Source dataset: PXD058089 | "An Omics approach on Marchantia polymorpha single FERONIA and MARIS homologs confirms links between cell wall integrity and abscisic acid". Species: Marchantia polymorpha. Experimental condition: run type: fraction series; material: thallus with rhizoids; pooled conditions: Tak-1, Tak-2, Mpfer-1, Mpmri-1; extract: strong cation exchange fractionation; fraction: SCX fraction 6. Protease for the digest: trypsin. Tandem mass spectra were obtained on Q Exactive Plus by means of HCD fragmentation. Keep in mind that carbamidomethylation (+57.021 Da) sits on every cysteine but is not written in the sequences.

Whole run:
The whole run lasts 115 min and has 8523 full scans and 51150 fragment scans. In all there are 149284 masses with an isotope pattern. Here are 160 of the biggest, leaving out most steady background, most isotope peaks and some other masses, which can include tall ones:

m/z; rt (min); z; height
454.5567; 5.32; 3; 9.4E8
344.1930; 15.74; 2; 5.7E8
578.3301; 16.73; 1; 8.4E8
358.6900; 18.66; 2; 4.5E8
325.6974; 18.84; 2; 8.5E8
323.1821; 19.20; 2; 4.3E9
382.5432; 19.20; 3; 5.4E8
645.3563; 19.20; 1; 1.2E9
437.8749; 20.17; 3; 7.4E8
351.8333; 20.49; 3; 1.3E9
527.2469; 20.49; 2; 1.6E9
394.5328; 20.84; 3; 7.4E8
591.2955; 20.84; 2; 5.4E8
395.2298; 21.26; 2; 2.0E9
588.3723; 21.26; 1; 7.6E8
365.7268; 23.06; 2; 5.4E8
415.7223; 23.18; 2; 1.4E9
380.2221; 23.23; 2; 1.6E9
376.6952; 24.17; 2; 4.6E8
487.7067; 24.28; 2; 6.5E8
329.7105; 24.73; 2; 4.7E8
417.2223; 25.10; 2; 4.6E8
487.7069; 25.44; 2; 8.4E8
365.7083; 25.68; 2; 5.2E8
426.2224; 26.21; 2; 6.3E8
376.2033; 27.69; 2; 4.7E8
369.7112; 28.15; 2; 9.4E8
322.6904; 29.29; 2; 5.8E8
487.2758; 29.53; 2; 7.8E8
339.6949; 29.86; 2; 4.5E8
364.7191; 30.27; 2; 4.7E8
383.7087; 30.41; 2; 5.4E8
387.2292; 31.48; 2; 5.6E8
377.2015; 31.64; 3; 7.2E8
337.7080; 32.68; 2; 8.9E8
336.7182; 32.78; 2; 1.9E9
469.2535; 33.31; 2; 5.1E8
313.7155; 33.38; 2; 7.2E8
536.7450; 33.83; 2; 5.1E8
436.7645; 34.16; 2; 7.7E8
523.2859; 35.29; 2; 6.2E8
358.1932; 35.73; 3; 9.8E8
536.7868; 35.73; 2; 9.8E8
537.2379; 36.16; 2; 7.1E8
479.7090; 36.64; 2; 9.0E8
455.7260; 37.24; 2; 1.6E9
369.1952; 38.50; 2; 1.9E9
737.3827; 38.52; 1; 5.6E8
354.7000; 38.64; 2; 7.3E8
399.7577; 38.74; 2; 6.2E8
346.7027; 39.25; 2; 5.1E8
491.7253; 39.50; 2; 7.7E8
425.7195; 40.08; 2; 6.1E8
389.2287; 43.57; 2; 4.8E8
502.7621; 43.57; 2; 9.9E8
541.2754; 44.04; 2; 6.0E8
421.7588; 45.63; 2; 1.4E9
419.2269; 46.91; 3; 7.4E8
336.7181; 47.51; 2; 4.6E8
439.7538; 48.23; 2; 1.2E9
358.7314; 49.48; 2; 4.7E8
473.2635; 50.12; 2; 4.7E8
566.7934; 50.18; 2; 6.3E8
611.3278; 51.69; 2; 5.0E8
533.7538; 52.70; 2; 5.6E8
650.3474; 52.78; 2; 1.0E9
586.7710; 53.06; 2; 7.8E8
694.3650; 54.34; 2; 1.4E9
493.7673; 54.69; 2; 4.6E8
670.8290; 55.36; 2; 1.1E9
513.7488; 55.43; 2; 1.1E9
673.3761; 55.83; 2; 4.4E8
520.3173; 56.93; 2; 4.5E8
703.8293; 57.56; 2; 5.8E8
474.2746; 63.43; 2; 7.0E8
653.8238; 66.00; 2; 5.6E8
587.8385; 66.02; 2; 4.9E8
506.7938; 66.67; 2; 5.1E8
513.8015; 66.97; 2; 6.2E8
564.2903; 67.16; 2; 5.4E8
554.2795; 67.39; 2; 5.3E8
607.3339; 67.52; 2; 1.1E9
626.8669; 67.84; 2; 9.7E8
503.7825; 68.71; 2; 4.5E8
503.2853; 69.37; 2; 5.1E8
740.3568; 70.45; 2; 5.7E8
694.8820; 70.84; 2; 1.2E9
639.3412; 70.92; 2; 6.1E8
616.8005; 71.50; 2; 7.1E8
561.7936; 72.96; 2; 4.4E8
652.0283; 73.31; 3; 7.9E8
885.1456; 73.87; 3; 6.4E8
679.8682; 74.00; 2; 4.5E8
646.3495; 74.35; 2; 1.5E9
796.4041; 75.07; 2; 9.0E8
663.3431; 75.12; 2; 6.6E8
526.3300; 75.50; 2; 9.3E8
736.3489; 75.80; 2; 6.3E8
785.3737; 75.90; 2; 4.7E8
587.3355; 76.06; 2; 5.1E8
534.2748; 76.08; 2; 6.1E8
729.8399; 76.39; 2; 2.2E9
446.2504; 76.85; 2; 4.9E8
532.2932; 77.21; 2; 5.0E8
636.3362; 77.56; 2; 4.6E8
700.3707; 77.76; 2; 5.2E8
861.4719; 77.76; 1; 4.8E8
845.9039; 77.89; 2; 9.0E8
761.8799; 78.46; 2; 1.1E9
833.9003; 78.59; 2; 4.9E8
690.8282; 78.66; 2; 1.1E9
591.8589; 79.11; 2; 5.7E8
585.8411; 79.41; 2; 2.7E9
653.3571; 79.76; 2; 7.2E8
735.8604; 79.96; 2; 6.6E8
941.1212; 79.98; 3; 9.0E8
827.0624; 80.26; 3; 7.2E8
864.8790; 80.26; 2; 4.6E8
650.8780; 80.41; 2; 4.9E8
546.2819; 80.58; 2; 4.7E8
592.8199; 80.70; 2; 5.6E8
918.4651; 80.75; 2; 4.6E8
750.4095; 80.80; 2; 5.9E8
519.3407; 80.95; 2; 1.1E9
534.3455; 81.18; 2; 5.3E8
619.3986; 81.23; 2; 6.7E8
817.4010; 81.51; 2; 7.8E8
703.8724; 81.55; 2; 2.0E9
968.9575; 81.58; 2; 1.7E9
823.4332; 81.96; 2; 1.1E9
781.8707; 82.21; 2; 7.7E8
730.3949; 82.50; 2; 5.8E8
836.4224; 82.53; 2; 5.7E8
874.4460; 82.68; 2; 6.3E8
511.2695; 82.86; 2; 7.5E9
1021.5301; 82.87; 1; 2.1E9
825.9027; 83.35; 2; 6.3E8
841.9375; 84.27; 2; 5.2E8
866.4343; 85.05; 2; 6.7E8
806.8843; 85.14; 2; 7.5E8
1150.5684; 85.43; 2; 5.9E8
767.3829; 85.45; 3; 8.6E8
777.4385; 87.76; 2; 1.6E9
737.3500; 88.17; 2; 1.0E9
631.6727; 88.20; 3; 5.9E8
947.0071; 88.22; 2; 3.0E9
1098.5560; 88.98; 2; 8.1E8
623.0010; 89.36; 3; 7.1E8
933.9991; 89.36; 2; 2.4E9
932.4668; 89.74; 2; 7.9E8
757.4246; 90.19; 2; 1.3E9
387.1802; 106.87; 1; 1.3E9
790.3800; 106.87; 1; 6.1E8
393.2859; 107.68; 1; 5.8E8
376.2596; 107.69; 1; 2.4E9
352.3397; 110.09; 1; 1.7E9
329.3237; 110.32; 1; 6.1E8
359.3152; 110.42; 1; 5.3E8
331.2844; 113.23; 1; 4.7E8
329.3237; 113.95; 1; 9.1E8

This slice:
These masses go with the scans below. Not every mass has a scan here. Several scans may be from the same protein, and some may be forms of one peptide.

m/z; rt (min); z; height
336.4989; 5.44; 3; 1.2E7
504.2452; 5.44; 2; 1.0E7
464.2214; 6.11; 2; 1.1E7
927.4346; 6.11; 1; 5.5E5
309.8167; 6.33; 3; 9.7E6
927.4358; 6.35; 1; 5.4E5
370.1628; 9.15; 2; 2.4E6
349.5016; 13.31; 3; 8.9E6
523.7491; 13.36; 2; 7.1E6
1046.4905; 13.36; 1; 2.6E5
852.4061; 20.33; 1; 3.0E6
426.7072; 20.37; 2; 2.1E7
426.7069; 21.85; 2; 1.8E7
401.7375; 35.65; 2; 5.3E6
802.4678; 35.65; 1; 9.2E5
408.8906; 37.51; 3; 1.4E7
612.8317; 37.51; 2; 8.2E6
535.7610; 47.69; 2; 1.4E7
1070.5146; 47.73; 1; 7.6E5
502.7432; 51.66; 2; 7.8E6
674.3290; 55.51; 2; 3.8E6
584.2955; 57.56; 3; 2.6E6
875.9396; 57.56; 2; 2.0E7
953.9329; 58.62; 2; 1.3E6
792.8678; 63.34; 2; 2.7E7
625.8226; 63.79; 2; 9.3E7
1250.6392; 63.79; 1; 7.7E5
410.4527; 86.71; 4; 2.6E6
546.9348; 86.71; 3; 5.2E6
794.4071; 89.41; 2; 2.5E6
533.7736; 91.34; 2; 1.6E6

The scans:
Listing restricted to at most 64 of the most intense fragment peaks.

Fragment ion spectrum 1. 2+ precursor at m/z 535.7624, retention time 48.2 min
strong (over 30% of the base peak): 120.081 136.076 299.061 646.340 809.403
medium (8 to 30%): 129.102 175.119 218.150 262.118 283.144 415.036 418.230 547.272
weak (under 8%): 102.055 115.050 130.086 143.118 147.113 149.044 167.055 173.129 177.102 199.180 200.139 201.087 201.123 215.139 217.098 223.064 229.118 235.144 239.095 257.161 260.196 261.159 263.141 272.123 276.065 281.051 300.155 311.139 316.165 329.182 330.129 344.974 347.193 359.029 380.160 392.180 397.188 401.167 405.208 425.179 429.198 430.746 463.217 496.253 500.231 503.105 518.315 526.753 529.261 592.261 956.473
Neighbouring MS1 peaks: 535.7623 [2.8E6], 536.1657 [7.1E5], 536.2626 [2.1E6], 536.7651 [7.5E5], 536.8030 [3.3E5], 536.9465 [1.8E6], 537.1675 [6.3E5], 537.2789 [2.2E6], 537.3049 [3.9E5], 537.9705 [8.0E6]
Assigned peaks:
- 147.113: y1 +K
- 218.150: y2 +A
- 347.193: y3 +E
- 418.230: y4 +A
- 547.272: y5 +E
- 646.340: y6 +V
- 809.403: y7 +Y
- 405.208: y7++
- 956.473: y8 +F
- 115.050: b2 +GG
- 262.118: b3 +F
- 425.179: b4 +Y
- 129.102: y1-H2O
- 130.086: y1-NH3
- 200.139: y2-H2O
- 201.123: y2-NH3
- 329.182: y3-H2O
- 529.261: y5-H2O
- 397.188: a4
- 526.753: parent-H2O++
- 201.087: internal-EA
- 229.118: internal-VE
- 235.144: internal-YV-CO
- 263.141: internal-YV
- 272.123: internal-AEA
- 283.144: internal-FY-CO
- 300.155: internal-VEA
- 311.139: internal-FY
- 330.129: internal-EAE
- 392.180: internal-YVE
- 401.167: internal-EAEA
- 429.198: internal-VEAE
- 463.217: internal-YVEA
- 102.055: imm. E
- 120.081: imm. F
- 136.076: imm. Y
Potential peptides: {"GGFYVEAEAK": "99%"}
Protein: Ribosomal protein L30 ferredoxin-like fold domain-containing protein (AXG93_4492s1460, A0A176W789)

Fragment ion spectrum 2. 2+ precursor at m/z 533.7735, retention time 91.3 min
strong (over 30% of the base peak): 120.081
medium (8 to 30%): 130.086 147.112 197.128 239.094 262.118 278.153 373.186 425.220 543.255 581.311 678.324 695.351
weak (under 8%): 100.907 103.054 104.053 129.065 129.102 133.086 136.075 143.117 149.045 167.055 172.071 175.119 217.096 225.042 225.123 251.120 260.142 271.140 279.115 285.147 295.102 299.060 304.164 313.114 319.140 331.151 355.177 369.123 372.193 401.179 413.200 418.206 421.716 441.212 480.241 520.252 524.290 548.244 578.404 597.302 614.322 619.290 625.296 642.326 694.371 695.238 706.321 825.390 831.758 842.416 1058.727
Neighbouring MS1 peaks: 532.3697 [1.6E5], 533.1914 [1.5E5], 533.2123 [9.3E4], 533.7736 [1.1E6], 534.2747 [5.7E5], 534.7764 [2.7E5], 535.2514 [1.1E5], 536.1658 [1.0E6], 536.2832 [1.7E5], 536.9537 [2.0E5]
Assigned peaks:
- 147.112: y1 +K
- 278.153: y2 +M
- 425.220: y3 +F
- 524.290: y4 +V
- 581.311: y5 +G
- 695.351: y6 +N
- 842.416: y7 +F
- 421.716: y7++
- 225.123: b2 +[Gln->pyro-Glu]-QI
- 372.193: b3 +F
- 543.255: b5 +NG
- 642.326: b6 +V
- 129.102: y1-H2O
- 130.086: y1-NH3
- 260.142: y2-H2O
- 678.324: y6-NH3
- 825.390: y7-NH3
- 413.200: y7-NH3++
- 625.296: b6-NH3
- 197.128: a2
- 172.071: internal-NG
- 251.120: internal-FM-CO
- 262.118: internal-FN
- 271.140: internal-NGV
- 279.115: internal-FM
- 304.164: internal-GVF
- 319.140: internal-FNG
- 418.206: internal-FNGV
- 104.053: imm. M
- 120.081: imm. F
Potential peptides: {"[Gln->pyro-Glu]-QIFNGVFMK": "99%"}
Protein: Ribosomal protein L30 ferredoxin-like fold domain-containing protein (AXG93_4492s1460, A0A176W789)

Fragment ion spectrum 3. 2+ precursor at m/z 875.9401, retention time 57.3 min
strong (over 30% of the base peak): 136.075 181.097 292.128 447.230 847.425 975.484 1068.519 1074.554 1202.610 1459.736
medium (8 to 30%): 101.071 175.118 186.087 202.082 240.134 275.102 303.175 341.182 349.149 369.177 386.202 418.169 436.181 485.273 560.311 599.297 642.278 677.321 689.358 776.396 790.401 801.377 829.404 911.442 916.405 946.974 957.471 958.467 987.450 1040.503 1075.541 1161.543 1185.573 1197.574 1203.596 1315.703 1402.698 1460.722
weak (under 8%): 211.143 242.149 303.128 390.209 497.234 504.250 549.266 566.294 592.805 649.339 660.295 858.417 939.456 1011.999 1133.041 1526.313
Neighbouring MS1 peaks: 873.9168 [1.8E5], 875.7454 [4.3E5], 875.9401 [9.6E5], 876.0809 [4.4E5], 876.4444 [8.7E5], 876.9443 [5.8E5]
Assigned peaks:
- 175.118: y1 +R
- 303.175: y3 +GA
- 390.209: y4 +S
- 447.230: y5 +G
- 560.311: y6 +I
- 689.358: y7 +E
- 790.401: y8 +T
- 847.425: y9 +G
- 975.484: y10 +Q
- 1074.554: y11 +V
- 1202.610: y12 +Q
- 1315.703: y13 +L
- 1459.736: y15 +GS
- 292.128: b2 +YQ
- 349.149: b3 +G
- 436.181: b4 +S
- 549.266: b5 +L
- 677.321: b6 +Q
- 776.396: b7 +V
- 829.404: y9-H2O
- 957.471: y10-H2O
- 958.467: y10-NH3
- 1185.573: y12-NH3
- 592.805: y12-H2O++
- 649.339: y13-H2O++
- 275.102: b2-NH3
- 418.169: b4-H2O
- 660.295: b6-NH3
- 186.087: internal-QG
- 202.082: internal-GSG
- 242.149: internal-LQ
- 386.202: internal-QGSL
- 101.071: imm. Q
- 136.075: imm. Y
Potential peptides: {"YQGSLQVQGTEIGSGAR": "99%"}
Protein: Dirigent protein (AXG93_412s1390, A0A176VMS5)

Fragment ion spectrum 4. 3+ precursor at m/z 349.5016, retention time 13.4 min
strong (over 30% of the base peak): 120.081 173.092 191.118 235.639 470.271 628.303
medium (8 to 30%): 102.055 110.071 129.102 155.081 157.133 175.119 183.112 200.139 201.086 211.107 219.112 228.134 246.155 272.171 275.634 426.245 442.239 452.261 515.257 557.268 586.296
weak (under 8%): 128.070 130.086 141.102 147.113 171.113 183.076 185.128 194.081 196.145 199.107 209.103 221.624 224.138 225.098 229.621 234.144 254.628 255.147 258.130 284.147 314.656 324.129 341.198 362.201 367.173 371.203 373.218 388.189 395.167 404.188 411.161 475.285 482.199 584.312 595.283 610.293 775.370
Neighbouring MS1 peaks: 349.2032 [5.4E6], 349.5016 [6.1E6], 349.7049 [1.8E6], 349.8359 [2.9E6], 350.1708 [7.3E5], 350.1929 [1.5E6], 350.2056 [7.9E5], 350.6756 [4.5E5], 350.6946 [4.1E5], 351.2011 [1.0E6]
Assigned peaks:
- 147.113: y1 +K
- 234.144: y2 +S
- 371.203: y3 +H
- 442.239: y4 +A
- 221.624: y4++
- 557.268: y5 +D
- 628.303: y6 +A
- 314.656: y6++
- 775.370: y7 +F
- 388.189: y7++
- 201.086: b2 +AE
- 129.102: y1-H2O
- 130.086: y1-NH3
- 610.293: y6-H2O
- 183.076: b2-H2O
- 173.092: a2
- 324.129: internal-DAH
- 395.167: internal-ADAH
- 411.161: internal-DAHS
- 102.055: imm. E
- 110.071: imm. H
- 120.081: imm. F
Potential peptides: {"AEAFADAHSK": "99%"}
Protein: Uncharacterized protein (Mp_7g11180, A0AAF6BYC1)

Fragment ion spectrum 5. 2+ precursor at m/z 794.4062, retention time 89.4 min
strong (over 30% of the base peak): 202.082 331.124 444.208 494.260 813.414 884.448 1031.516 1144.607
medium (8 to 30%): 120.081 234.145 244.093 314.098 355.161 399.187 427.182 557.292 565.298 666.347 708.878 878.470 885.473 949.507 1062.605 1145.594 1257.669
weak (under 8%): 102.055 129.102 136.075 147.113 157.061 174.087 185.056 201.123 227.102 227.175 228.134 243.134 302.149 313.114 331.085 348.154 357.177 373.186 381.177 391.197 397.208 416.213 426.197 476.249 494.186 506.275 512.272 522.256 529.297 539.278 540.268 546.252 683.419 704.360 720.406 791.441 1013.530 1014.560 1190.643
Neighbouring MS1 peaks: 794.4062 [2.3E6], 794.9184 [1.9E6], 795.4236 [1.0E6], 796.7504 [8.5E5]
Assigned peaks:
- 147.113: y1 +K
- 234.145: y2 +S
- 397.208: y3 +Y
- 494.260: y4 +P
- 565.298: y5 +A
- 666.347: y6 +T
- 813.414: y7 +F
- 884.448: y8 +A
- 1031.516: y9 +F
- 1144.607: y10 +L
- 202.082: b2 +SN
- 331.124: b3 +E
- 444.208: b4 +L
- 557.292: b5 +L
- 704.360: b6 +F
- 129.102: y1-H2O
- 476.249: y4-H2O
- 185.056: b2-NH3
- 313.114: b3-H2O
- 314.098: b3-NH3
- 426.197: b4-H2O
- 427.182: b4-NH3
- 539.278: b5-H2O
- 540.268: b5-NH3
- 174.087: a2
- 416.213: a4
- 529.297: a5
- 227.175: internal-LL
- 243.134: internal-EL
- 244.093: internal-NE
- 348.154: internal-PYS
- 357.177: internal-NEL
- 391.197: internal-AFTA
- 102.055: imm. E
- 120.081: imm. F
- 136.075: imm. Y
Potential peptides: {"SNELLFAFTAPYSK": "99%"}
Protein: 4-hydroxyphenylpyruvate dioxygenase (AXG93_1587s1030, A0A176WRF3)
Another precursor seems to contribute: ATPEQIASATLAM[Oxidation]LR (2+, m/z 794.92): b4 399.187, y4 506.275, y6 720.406, y7 791.441, y8 878.470, y9 949.507

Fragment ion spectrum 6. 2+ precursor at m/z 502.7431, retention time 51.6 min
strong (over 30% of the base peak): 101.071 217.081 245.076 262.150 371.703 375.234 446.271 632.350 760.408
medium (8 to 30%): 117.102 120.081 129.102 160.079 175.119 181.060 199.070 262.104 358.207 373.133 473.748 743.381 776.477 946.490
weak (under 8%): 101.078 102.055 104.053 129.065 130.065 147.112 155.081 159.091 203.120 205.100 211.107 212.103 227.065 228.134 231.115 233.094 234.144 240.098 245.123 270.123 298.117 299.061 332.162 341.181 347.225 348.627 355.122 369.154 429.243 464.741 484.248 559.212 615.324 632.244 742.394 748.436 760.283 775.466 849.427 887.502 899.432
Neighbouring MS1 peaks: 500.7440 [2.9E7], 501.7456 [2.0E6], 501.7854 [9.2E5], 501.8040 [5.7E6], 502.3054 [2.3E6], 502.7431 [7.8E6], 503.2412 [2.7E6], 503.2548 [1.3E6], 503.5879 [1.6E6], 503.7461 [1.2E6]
Assigned peaks:
- 175.119: y1 +R
- 262.150: y2 +S
- 375.234: y3 +L
- 446.271: y4 +A
- 632.350: y5 +W
- 760.408: y6 +Q
- 245.076: b2 +DE
- 373.133: b3 +Q
- 559.212: b4 +W
- 245.123: y2-NH3
- 358.207: y3-NH3
- 429.243: y4-NH3
- 615.324: y5-NH3
- 742.394: y6-H2O
- 743.381: y6-NH3
- 371.703: y6-H2O++
- 227.065: b2-H2O
- 355.122: b3-H2O
- 217.081: a2
- 101.071: imm. Q
- 102.055: imm. E
- 159.091: imm. W
Potential peptides: {"DEQWALSR": "99%"}
Protein: Ribosomal protein L30 ferredoxin-like fold domain-containing protein (AXG93_4492s1460, A0A176W789)

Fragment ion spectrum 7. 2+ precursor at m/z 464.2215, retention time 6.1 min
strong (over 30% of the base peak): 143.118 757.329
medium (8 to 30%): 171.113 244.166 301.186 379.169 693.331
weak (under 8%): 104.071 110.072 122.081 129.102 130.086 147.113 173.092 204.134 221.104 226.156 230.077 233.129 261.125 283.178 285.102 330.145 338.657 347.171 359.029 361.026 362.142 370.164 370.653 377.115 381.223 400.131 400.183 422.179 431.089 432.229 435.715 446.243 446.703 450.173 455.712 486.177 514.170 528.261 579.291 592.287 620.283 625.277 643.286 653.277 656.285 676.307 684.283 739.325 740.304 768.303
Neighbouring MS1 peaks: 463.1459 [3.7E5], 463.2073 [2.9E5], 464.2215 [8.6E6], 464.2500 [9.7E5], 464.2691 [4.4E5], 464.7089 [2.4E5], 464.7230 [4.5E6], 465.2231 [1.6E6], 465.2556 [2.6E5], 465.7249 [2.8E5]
Assigned peaks:
- 147.113: y1 +K
- 244.166: y2 +P
- 381.223: y3 +H
- 528.261: y4 +M[Oxidation]
- 643.286: y5 +D
- 757.329: y6 +N
- 379.169: y6++
- 435.715: y7++ +I
- 171.113: b2 +GI
- 400.183: b4 +ND
- 684.283: b6 +M[Oxidation]H
- 129.102: y1-H2O
- 130.086: y1-NH3
- 226.156: y2-H2O
- 579.291: y5-CH4SO
- 625.277: y5-H2O
- 693.331: y6-CH4SO
- 739.325: y6-H2O
- 740.304: y6-NH3
- 347.171: y6-CH4SO++
- 370.164: y6-H2O++
- 370.653: y6-NH3++
- 620.283: b6-CH4SO
- 143.118: a2
- 656.285: a6
- 455.712: parent-NH3++
- 230.077: internal-ND
- 285.102: internal-M[Oxidation]H
- 377.115: internal-NDM[Oxidation]
- 400.131: internal-DM[Oxidation]H
- 514.170: internal-NDM[Oxidation]H
- 110.072: imm. H
Potential peptides: {"GINDM[Oxidation]HPK": "99%"}
Protein: Ribosomal protein L30 ferredoxin-like fold domain-containing protein (AXG93_4492s1460, A0A176W789)

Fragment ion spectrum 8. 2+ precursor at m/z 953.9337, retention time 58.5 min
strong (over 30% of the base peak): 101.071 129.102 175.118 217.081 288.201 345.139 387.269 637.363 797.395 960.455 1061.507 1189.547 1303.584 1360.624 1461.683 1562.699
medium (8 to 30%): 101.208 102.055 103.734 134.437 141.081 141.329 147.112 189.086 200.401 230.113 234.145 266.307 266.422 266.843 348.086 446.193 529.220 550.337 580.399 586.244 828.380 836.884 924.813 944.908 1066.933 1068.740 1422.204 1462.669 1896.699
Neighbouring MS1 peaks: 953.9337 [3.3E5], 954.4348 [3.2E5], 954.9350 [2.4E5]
Assigned peaks:
- 175.118: y1 +R
- 288.201: y2 +I
- 387.269: y3 +V
- 550.337: y4 +Y
- 637.363: y5 +S
- 797.395: y6 +C
- 960.455: y7 +Y
- 1061.507: y8 +T
- 1189.547: y9 +Q
- 1303.584: y10 +N
- 1360.624: y11 +G
- 1461.683: y12 +T
- 1562.699: y13 +T
- 217.081: b2 +SE
- 345.139: b3 +Q
- 446.193: b4 +T
- 836.884: y14-H2O++
- 529.220: b5-H2O
- 586.244: b6-H2O
- 189.086: a2
- 944.908: parent-H2O++
- 230.113: internal-QT
- 101.071: imm. Q
- 102.055: imm. E
Potential peptides: {"SEQTTGNQTYCSYVIR": "99%"}
Protein: 4-hydroxyphenylpyruvate dioxygenase (AXG93_1587s1030, A0A176WRF3)

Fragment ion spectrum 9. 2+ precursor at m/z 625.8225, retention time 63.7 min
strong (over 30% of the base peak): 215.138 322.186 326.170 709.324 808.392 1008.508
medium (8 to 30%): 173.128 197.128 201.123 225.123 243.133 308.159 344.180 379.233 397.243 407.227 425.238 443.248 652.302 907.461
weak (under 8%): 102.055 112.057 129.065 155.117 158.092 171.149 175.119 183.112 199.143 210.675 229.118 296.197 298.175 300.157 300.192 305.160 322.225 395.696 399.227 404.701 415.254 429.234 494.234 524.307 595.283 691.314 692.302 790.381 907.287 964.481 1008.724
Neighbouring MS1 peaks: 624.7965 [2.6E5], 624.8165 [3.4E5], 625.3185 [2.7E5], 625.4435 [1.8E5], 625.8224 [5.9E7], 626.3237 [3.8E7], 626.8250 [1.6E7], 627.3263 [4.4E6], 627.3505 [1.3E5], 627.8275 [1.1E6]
Assigned peaks:
- 175.119: y1 +R
- 322.186: y2 +F
- 494.234: y4 +GD
- 595.283: y5 +T
- 652.302: y6 +G
- 709.324: y7 +G
- 808.392: y8 +V
- 404.701: y8++
- 907.461: y9 +V
- 1008.508: y10 +T
- 243.133: b2 +EI
- 344.180: b3 +T
- 443.248: b4 +V
- 158.092: y1-NH3
- 305.160: y2-NH3
- 691.314: y7-H2O
- 692.302: y7-NH3
- 790.381: y8-H2O
- 395.696: y8-H2O++
- 225.123: b2-H2O
- 326.170: b3-H2O
- 425.238: b4-H2O
- 524.307: b5-H2O
- 102.055: a1
- 215.138: a2
- 415.254: a4
- 171.149: internal-VV-CO
- 173.128: internal-TV-CO
- 183.112: internal-TV-H2O
- 199.143: internal-VV
- 201.123: internal-TV
- 300.192: internal-TVV
Potential peptides: {"EITVVGGTGDFR": "99%"}
Protein: Dirigent protein (AXG93_412s1390, A0A176VMS5)

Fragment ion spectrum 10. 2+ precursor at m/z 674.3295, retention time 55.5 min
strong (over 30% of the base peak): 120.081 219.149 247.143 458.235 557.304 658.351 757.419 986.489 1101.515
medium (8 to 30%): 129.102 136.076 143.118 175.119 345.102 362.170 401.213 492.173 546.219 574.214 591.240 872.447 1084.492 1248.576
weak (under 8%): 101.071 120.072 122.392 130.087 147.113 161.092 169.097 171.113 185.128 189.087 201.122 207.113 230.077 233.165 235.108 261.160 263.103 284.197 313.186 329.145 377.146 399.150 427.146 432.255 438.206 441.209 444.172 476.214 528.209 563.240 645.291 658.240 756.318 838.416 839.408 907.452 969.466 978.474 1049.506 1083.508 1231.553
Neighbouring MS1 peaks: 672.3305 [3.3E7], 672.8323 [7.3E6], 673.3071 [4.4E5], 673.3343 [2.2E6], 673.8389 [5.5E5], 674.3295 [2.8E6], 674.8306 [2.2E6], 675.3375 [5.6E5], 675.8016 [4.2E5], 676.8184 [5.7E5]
Assigned peaks:
- 175.119: y1 +R
- 401.213: y3 +PE
- 458.235: y4 +G
- 557.304: y5 +V
- 658.351: y6 +T
- 757.419: y7 +V
- 872.447: y8 +D
- 986.489: y9 +N
- 1101.515: y10 +D
- 1248.576: y11 +F
- 247.143: b2 +VF
- 362.170: b3 +D
- 476.214: b4 +N
- 591.240: b5 +D
- 441.209: y4-NH3
- 969.466: y9-NH3
- 1083.508: y10-H2O
- 1084.492: y10-NH3
- 1231.553: y11-NH3
- 574.214: b5-NH3
- 219.149: a2
- 201.122: internal-VT
- 230.077: internal-DN
- 235.108: internal-FD-CO
- 263.103: internal-FD
- 329.145: internal-NDV
- 345.102: internal-DND
- 377.146: internal-FDN
- 444.172: internal-DNDV
- 492.173: internal-FDND
- 120.081: imm. F
Potential peptides: {"VFDNDVTVGPER": "99%"}
Protein: Dirigent protein (AXG93_412s1390, A0A176VMS5)

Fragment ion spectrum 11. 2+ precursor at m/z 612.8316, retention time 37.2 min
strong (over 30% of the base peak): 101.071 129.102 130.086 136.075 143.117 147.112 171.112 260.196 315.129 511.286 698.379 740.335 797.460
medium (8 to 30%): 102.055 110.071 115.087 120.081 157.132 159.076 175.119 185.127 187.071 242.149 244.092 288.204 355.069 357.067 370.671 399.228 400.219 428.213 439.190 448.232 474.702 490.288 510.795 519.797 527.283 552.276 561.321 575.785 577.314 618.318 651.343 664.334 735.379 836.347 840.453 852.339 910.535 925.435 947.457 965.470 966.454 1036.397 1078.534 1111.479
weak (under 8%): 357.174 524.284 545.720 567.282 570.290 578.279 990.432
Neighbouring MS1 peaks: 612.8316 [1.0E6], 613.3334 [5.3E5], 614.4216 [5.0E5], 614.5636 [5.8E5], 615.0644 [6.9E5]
Assigned peaks:
- 147.112: y1 +K
- 260.196: y2 +I
- 490.288: y4 +TE
- 561.321: y5 +A
- 698.379: y6 +H
- 797.460: y7 +V
- 399.228: y7++
- 910.535: y8 +L
- 519.797: y9++ +Q
- 577.314: y10++ +D
- 187.071: b2 +AD
- 315.129: b3 +Q
- 428.213: b4 +L
- 527.283: b5 +V
- 664.334: b6 +H
- 735.379: b7 +A
- 965.470: b9 +TE
- 1078.534: b10 +I
- 129.102: y1-H2O
- 130.086: y1-NH3
- 510.795: y9-H2O++
- 511.286: y9-NH3++
- 947.457: b9-H2O
- 159.076: a2
- 400.219: a4
- 242.149: internal-QL
- 244.092: internal-DQ
- 357.174: internal-DQL
- 439.190: internal-HATE
- 101.071: imm. Q
- 102.055: imm. E
- 110.071: imm. H
Potential peptides: {"ADQLVHATEIK": "99%"}
Protein: Uncharacterized protein (Mp_7g11180, A0AAF6BYC1)

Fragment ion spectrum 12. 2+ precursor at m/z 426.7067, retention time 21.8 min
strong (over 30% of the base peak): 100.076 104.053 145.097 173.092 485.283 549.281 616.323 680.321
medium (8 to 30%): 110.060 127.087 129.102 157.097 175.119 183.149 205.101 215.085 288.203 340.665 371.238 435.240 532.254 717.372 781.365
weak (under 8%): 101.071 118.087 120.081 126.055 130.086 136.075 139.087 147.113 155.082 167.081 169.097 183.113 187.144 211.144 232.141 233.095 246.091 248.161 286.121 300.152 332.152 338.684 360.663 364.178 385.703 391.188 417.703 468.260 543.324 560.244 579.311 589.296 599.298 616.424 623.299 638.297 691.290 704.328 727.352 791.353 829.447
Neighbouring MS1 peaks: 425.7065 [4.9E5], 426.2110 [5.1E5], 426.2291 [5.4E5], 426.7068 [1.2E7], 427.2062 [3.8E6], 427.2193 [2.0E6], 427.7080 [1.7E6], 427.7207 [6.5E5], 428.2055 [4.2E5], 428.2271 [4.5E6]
Assigned peaks:
- 175.119: y1 +R
- 288.203: y2 +L
- 435.240: y3 +M[Oxidation]
- 549.281: y4 +N
- 680.321: y5 +M
- 340.665: y5++
- 781.365: y6 +T
- 391.188: y6++
- 173.092: b2 +AT
- 371.238: y3-CH4SO
- 485.283: y4-CH4SO
- 532.254: y4-NH3
- 616.323: y5-CH4SO
- 332.152: y5-NH3++
- 717.372: y6-CH4SO
- 155.082: b2-H2O
- 286.121: b3-H2O
- 145.097: a2
- 417.703: parent-H2O++
- 205.101: internal-TM-CO
- 215.085: internal-TM-H2O
- 233.095: internal-TM
- 246.091: internal-MN
- 104.053: imm. M
Potential peptides: {"ATMNM[Oxidation]LR": "99%"}
Protein: Ribosomal protein L30 ferredoxin-like fold domain-containing protein (AXG93_4492s1460, A0A176W789)

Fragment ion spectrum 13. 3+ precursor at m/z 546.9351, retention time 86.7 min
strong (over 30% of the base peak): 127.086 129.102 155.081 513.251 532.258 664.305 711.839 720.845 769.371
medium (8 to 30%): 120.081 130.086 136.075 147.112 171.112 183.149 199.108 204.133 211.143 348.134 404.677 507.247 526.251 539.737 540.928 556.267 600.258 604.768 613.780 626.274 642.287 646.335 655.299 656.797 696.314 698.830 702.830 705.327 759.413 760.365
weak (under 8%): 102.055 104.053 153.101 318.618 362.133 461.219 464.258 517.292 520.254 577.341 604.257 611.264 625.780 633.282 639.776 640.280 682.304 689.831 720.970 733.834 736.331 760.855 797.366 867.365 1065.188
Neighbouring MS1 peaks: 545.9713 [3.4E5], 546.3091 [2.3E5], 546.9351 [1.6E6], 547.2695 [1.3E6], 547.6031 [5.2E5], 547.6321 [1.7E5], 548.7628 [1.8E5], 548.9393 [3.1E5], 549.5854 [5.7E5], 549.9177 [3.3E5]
Assigned peaks:
- 147.112: y1 +K
- 204.133: y2 +G
- 517.292: y5 +EAL
- 646.335: y6 +E
- 759.413: y7 +I
- 613.780: y11++
- 664.305: y12++ +T
- 720.845: y13++ +L
- 769.371: y14++ +P
- 513.251: y14+++
- 199.108: b2 +TP
- 129.102: y1-H2O
- 130.086: y1-NH3
- 604.768: y11-H2O++
- 655.299: y12-H2O++
- 711.839: y13-H2O++
- 760.365: y14-H2O++
- 760.855: y14-NH3++
- 171.112: a2
- 540.928: parent-H2O+++
- 183.149: internal-PL-CO
- 211.143: internal-PL
- 102.055: imm. E
Potential peptides: {"TPLTDNSIIEEALGK + a calcium ion in place of two protons (+37.947 Da) (site open)": "90%"}
Protein: Ribosomal protein L30 ferredoxin-like fold domain-containing protein (AXG93_4492s1460, A0A176W789)

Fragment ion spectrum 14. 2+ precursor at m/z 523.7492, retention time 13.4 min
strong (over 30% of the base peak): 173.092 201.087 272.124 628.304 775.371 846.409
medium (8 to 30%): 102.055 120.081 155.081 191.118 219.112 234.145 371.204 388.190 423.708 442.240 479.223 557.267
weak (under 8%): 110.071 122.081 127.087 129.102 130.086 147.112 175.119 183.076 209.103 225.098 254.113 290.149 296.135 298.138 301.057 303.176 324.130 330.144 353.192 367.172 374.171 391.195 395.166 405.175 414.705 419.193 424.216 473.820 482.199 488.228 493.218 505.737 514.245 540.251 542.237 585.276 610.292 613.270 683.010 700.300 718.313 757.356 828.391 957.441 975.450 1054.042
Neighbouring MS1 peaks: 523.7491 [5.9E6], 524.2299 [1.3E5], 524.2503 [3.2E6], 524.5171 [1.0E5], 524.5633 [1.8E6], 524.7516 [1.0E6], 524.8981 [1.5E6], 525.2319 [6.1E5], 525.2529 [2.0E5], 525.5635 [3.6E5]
The same neutral mass as scan 4, at another charge and at about the same time. The peaks in common include that scan's y1, y2, y3, y4, y5, y6, y7 and y7++.
Assigned peaks:
- 147.112: y1 +K
- 234.145: y2 +S
- 371.204: y3 +H
- 442.240: y4 +A
- 557.267: y5 +D
- 628.304: y6 +A
- 775.371: y7 +F
- 388.190: y7++
- 846.409: y8 +A
- 423.708: y8++
- 975.450: y9 +E
- 488.228: y9++
- 201.087: b2 +AE
- 272.124: b3 +A
- 419.193: b4 +F
- 129.102: y1-H2O
- 130.086: y1-NH3
- 353.192: y3-H2O
- 610.292: y6-H2O
- 757.356: y7-H2O
- 828.391: y8-H2O
- 414.705: y8-H2O++
- 957.441: y9-H2O
- 479.223: y9-H2O++
- 183.076: b2-H2O
- 254.113: b3-H2O
- 173.092: a2
- 391.195: a4
- 191.118: internal-AF-CO
- 209.103: internal-AH
- 219.112: internal-AF
- 225.098: internal-HS
- 290.149: internal-AFA
- 296.135: internal-AHS
- 324.130: internal-DAH
- 395.166: internal-ADAH
- 405.175: internal-AFAD
- 102.055: imm. E
- 110.071: imm. H
- 120.081: imm. F
Potential peptides: {"AEAFADAHSK": "99%"}
Protein: Uncharacterized protein (Mp_7g11180, A0AAF6BYC1)

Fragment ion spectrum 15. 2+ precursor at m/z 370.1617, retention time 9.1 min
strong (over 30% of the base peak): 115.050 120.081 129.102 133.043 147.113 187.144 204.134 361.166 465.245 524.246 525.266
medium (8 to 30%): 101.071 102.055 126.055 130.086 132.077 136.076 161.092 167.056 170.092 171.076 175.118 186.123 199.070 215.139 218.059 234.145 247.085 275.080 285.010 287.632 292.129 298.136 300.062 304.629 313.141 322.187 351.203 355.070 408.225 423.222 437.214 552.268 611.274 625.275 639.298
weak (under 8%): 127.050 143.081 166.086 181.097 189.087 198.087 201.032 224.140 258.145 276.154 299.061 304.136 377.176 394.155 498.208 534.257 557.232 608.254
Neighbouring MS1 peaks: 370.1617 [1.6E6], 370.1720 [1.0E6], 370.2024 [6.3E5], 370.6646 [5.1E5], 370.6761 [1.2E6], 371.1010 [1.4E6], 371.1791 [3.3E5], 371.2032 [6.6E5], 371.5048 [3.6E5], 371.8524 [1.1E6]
Assigned peaks:
- 147.113: y1 +K
- 204.134: y2 +G
- 351.203: y3 +F
- 408.225: y4 +G
- 465.245: y5 +G
- 625.275: y6 +C
- 313.141: y6++
- 115.050: b2 +GG
- 275.080: b3 +C
- 129.102: y1-H2O
- 130.086: y1-NH3
- 186.123: y2-H2O
- 608.254: y6-NH3
- 304.629: y6-NH3++
- 247.085: a3
- 120.081: imm. F
- 133.043: imm. C(cam)
Potential peptides: {"GGCGGFGK": "99%"}
Protein: 4-hydroxyphenylpyruvate dioxygenase (AXG93_1587s1030, A0A176WRF3)

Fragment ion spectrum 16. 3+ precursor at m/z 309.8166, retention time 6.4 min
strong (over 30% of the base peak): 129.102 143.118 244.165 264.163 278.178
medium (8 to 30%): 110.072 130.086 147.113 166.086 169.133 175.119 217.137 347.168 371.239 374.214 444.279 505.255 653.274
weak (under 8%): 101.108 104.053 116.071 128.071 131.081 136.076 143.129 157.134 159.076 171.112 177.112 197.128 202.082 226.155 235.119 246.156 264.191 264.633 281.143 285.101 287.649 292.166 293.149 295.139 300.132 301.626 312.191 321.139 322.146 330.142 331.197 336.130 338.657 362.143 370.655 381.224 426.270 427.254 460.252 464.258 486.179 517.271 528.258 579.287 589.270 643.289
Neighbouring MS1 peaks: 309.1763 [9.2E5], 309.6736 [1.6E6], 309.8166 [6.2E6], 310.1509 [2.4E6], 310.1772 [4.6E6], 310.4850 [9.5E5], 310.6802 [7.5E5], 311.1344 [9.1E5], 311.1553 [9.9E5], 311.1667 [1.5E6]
The same neutral mass as scan 7, at another charge and at about the same time. Shared peaks include that scan's b2, y1, y2, y3, y4 and y5.
Assigned peaks:
- 147.113: y1 +K
- 244.165: y2 +P
- 381.224: y3 +H
- 528.258: y4 +M[Oxidation]
- 264.633: y4++
- 643.289: y5 +D
- 322.146: y5++
- 171.112: b2 +GI
- 129.102: y1-H2O
- 130.086: y1-NH3
- 226.155: y2-H2O
- 464.258: y4-CH4SO
- 579.287: y5-CH4SO
- 370.655: y6-NH3++
- 143.118: a2
- 101.108: imm. K
- 104.053: imm. M
- 110.072: imm. H
Potential peptides: {"GINDM[Oxidation]HPK": "99%"}
Protein: Ribosomal protein L30 ferredoxin-like fold domain-containing protein (AXG93_4492s1460, A0A176W789)

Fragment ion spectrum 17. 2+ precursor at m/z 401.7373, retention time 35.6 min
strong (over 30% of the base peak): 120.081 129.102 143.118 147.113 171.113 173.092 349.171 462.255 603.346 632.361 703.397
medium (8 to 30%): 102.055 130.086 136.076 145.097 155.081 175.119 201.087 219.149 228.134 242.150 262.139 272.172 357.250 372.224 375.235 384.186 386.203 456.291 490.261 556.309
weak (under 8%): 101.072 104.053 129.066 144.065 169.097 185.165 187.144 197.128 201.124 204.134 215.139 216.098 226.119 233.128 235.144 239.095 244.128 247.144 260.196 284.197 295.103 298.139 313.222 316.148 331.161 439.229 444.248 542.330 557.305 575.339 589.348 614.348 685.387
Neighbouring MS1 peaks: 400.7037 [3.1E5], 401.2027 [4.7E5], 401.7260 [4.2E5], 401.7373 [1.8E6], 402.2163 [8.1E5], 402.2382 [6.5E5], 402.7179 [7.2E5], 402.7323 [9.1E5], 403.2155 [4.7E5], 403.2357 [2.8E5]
Assigned peaks:
- 147.113: y1 +K
- 262.139: y2 +D
- 349.171: y3 +S
- 462.255: y4 +L
- 575.339: y5 +I
- 632.361: y6 +G
- 703.397: y7 +A
- 171.113: b2 +VA
- 228.134: b3 +G
- 129.102: y1-H2O
- 130.086: y1-NH3
- 244.128: y2-H2O
- 331.161: y3-H2O
- 444.248: y4-H2O
- 614.348: y6-H2O
- 685.387: y7-H2O
- 143.118: a2
- 101.072: internal-AG-CO
- 129.066: internal-AG
- 201.124: internal-LS
- 242.150: internal-AGI
- 284.197: internal-GIL
- 298.139: internal-LSD-H2O
- 316.148: internal-LSD
Potential peptides: {"VAGILSDK": "99%"}
Protein: 4-hydroxyphenylpyruvate dioxygenase (AXG93_1587s1030, A0A176WRF3)

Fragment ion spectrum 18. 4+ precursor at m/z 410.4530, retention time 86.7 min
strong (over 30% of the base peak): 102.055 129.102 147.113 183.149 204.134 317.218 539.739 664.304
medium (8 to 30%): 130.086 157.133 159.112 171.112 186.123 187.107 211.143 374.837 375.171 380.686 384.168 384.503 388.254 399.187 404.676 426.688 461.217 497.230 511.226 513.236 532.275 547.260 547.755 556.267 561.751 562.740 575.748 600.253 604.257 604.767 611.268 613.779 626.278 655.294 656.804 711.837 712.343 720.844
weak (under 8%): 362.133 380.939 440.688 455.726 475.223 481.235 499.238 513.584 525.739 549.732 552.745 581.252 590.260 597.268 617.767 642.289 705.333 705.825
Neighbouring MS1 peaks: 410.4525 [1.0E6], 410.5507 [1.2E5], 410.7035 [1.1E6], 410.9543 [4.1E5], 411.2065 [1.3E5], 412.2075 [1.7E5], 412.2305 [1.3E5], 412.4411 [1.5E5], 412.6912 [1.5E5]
The same neutral mass as scan 13, in a different charge state and at about the same time. A modification may sit on another residue here, which would move the fragments between the two sites. Recurring here: that scan's y1, y2, y11++, y12++ and y13++.
Assigned peaks:
- 147.113: y1 +K
- 204.134: y2 +G
- 317.218: y3 +L
- 159.112: y3++
- 388.254: y4 +A
- 399.187: y7++ +IE[Cation:Ca]E
- 455.726: y8++ +I
- 556.267: y10++ +NS
- 613.779: y11++ +D
- 664.304: y12++ +T
- 720.844: y13++ +L
- 129.102: y1-H2O
- 130.086: y1-NH3
- 186.123: y2-H2O
- 187.107: y2-NH3
- 547.260: y10-H2O++
- 547.755: y10-NH3++
- 655.294: y12-H2O++
- 711.837: y13-H2O++
- 171.112: a2
- 183.149: internal-PL-CO
- 211.143: internal-PL
- 102.055: imm. E
- 712.343: y13-H2O++ 13C
Potential peptides: {"TPLTDNSIIEEALGK + a calcium ion in place of two protons (+37.947 Da) (site open)": "90%"}
Protein: Ribosomal protein L30 ferredoxin-like fold domain-containing protein (AXG93_4492s1460, A0A176W789)

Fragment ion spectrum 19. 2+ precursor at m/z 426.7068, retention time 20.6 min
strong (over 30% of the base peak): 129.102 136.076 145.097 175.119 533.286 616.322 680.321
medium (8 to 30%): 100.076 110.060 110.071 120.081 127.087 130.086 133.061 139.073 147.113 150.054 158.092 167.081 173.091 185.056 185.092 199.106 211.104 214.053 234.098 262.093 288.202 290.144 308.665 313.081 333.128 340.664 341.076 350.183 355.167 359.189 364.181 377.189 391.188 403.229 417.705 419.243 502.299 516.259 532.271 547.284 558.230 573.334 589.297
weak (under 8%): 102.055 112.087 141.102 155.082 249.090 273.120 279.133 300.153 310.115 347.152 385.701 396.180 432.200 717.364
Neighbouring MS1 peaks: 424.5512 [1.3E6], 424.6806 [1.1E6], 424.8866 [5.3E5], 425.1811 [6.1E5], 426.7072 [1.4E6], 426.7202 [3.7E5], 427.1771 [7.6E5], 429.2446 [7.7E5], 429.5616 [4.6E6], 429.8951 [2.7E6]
Same precursor as scan 12. A modification may sit on another residue here, which would move the fragments between the two sites. The peaks in common include scan 12's b2, y1, y2, y5, y5++ and y6++.
Assigned peaks:
- 175.119: y1 +R
- 288.202: y2 +L
- 419.243: y3 +M
- 533.286: y4 +N
- 680.321: y5 +M[Oxidation]
- 340.664: y5++
- 391.188: y6++ +T
- 173.091: b2 +AT
- 158.092: y1-NH3
- 516.259: y4-NH3
- 616.322: y5-CH4SO
- 308.665: y5-CH4SO++
- 359.189: y6-CH4SO++
- 155.082: b2-H2O
- 145.097: a2
- 417.705: parent-H2O++
- 112.087: imm. R-NH3
Potential peptides: {"ATM[Oxidation]NMLR": "99%"}
Protein: Ribosomal protein L30 ferredoxin-like fold domain-containing protein (AXG93_4492s1460, A0A176W789)

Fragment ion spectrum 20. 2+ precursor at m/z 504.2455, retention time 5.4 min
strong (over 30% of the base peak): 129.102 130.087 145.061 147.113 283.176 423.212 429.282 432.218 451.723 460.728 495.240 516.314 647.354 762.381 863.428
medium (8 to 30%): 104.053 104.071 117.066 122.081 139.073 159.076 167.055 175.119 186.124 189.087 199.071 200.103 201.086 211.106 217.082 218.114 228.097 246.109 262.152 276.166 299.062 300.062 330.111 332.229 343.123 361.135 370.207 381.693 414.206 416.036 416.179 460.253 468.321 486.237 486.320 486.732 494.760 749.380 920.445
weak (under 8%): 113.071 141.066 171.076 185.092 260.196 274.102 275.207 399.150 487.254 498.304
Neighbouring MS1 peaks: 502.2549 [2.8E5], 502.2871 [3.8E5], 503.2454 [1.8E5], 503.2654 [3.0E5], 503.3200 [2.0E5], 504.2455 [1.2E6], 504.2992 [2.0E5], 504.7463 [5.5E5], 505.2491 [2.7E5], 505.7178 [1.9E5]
Assigned peaks:
- 147.113: y1 +K
- 275.207: y2 +K
- 332.229: y3 +G
- 429.282: y4 +P
- 516.314: y5 +S
- 647.354: y6 +M
- 762.381: y7 +D
- 381.693: y7++
- 863.428: y8 +T
- 432.218: y8++
- 920.445: y9 +G
- 460.728: y9++
- 145.061: b2 +SG
- 246.109: b3 +T
- 361.135: b4 +D
- 129.102: y1-H2O
- 130.087: y1-NH3
- 498.304: y5-H2O
- 423.212: y8-H2O++
- 451.723: y9-H2O++
- 228.097: b3-H2O
- 343.123: b4-H2O
- 117.066: a2
- 218.114: a3
- 495.240: parent-H2O++
- 141.066: internal-GT-H2O
- 159.076: internal-GT
- 185.092: internal-SP
- 186.124: internal-GK
- 189.087: internal-TD-CO
- 199.071: internal-TD-H2O
- 217.082: internal-TD
- 274.102: internal-GTD
- 283.176: internal-PGK
- 370.207: internal-SPGK
- 104.053: imm. M
Potential peptides: {"SGTDMSPGKK": "99%"}
Protein: Uncharacterized protein (Mp_7g11180, A0AAF6BYC1)

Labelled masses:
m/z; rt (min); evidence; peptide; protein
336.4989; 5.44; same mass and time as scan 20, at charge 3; SGTDMSPGKK; Uncharacterized protein (A0AAF6BYC1)
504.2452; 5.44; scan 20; SGTDMSPGKK; Uncharacterized protein (A0AAF6BYC1)
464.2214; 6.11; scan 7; GINDM[Oxidation]HPK; Ribosomal protein L30 ferredoxin-like fold domain-containing protein (A0A176W789)
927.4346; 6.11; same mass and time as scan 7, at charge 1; GINDM[Oxidation]HPK; Ribosomal protein L30 ferredoxin-like fold domain-containing protein (A0A176W789)
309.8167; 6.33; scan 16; GINDM[Oxidation]HPK; Ribosomal protein L30 ferredoxin-like fold domain-containing protein (A0A176W789)
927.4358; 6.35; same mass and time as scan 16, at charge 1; GINDM[Oxidation]HPK; Ribosomal protein L30 ferredoxin-like fold domain-containing protein (A0A176W789)
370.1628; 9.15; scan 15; GGCGGFGK; 4-hydroxyphenylpyruvate dioxygenase (A0A176WRF3)
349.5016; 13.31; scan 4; AEAFADAHSK; Uncharacterized protein (A0AAF6BYC1)
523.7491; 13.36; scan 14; AEAFADAHSK; Uncharacterized protein (A0AAF6BYC1)
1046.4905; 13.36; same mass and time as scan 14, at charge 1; AEAFADAHSK; Uncharacterized protein (A0AAF6BYC1)
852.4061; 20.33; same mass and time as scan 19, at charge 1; ATM[Oxidation]NMLR; Ribosomal protein L30 ferredoxin-like fold domain-containing protein (A0A176W789)
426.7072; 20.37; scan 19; ATM[Oxidation]NMLR; Ribosomal protein L30 ferredoxin-like fold domain-containing protein (A0A176W789)
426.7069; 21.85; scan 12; ATMNM[Oxidation]LR; Ribosomal protein L30 ferredoxin-like fold domain-containing protein (A0A176W789)
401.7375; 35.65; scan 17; VAGILSDK; 4-hydroxyphenylpyruvate dioxygenase (A0A176WRF3)
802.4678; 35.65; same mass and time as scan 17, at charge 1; VAGILSDK; 4-hydroxyphenylpyruvate dioxygenase (A0A176WRF3)
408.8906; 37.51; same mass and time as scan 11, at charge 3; ADQLVHATEIK; Uncharacterized protein (A0AAF6BYC1)
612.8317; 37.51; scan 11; ADQLVHATEIK; Uncharacterized protein (A0AAF6BYC1)
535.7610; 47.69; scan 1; GGFYVEAEAK; Ribosomal protein L30 ferredoxin-like fold domain-containing protein (A0A176W789)
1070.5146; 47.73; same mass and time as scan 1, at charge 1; GGFYVEAEAK; Ribosomal protein L30 ferredoxin-like fold domain-containing protein (A0A176W789)
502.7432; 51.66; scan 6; DEQWALSR; Ribosomal protein L30 ferredoxin-like fold domain-containing protein (A0A176W789)
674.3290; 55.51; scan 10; VFDNDVTVGPER; Dirigent protein (A0A176VMS5)
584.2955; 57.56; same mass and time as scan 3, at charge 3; YQGSLQVQGTEIGSGAR; Dirigent protein (A0A176VMS5)
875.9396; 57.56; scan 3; YQGSLQVQGTEIGSGAR; Dirigent protein (A0A176VMS5)
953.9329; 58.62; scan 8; SEQTTGNQTYCSYVIR; 4-hydroxyphenylpyruvate dioxygenase (A0A176WRF3)
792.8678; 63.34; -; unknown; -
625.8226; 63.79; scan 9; EITVVGGTGDFR; Dirigent protein (A0A176VMS5)
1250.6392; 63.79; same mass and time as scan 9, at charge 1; EITVVGGTGDFR; Dirigent protein (A0A176VMS5)
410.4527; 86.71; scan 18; TPLTDNSIIEEALGK + a calcium ion in place of two protons (+37.947 Da) (site open); Ribosomal protein L30 ferredoxin-like fold domain-containing protein (A0A176W789)
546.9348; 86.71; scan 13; TPLTDNSIIEEALGK + a calcium ion in place of two protons (+37.947 Da) (site open); Ribosomal protein L30 ferredoxin-like fold domain-containing protein (A0A176W789)
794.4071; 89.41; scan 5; SNELLFAFTAPYSK; 4-hydroxyphenylpyruvate dioxygenase (A0A176WRF3)
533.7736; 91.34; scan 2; [Gln->pyro-Glu]-QIFNGVFMK; Ribosomal protein L30 ferredoxin-like fold domain-containing protein (A0A176W789)

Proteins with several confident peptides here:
- Scans 1, 2, 6, 7, 12, 13, 16, 18 and 19: 6 peptides of Ribosomal protein L30 ferredoxin-like fold domain-containing protein (AXG93_4492s1460, A0A176W789). These scans cover residues 22-29, 76-85, 94-101, 113-121, 125-131 and 164-178 of its 245 residues.
- Scans 3, 9 and 10: 3 peptides of Dirigent protein (AXG93_412s1390, A0A176VMS5). These scans cover residues 66-77 and 113-141 of its 246 residues.
- Scans 4, 11, 14 and 20: 3 peptides of Uncharacterized protein (Mp_7g11180, A0AAF6BYC1). These scans cover residues 85-94, 100-109 and 159-169 of its 255 residues.
- Scans 5, 8, 15 and 17: 4 peptides of 4-hydroxyphenylpyruvate dioxygenase (AXG93_1587s1030, A0A176WRF3). These scans cover residues 195-224, 464-471 and 528-535 of its 558 residues.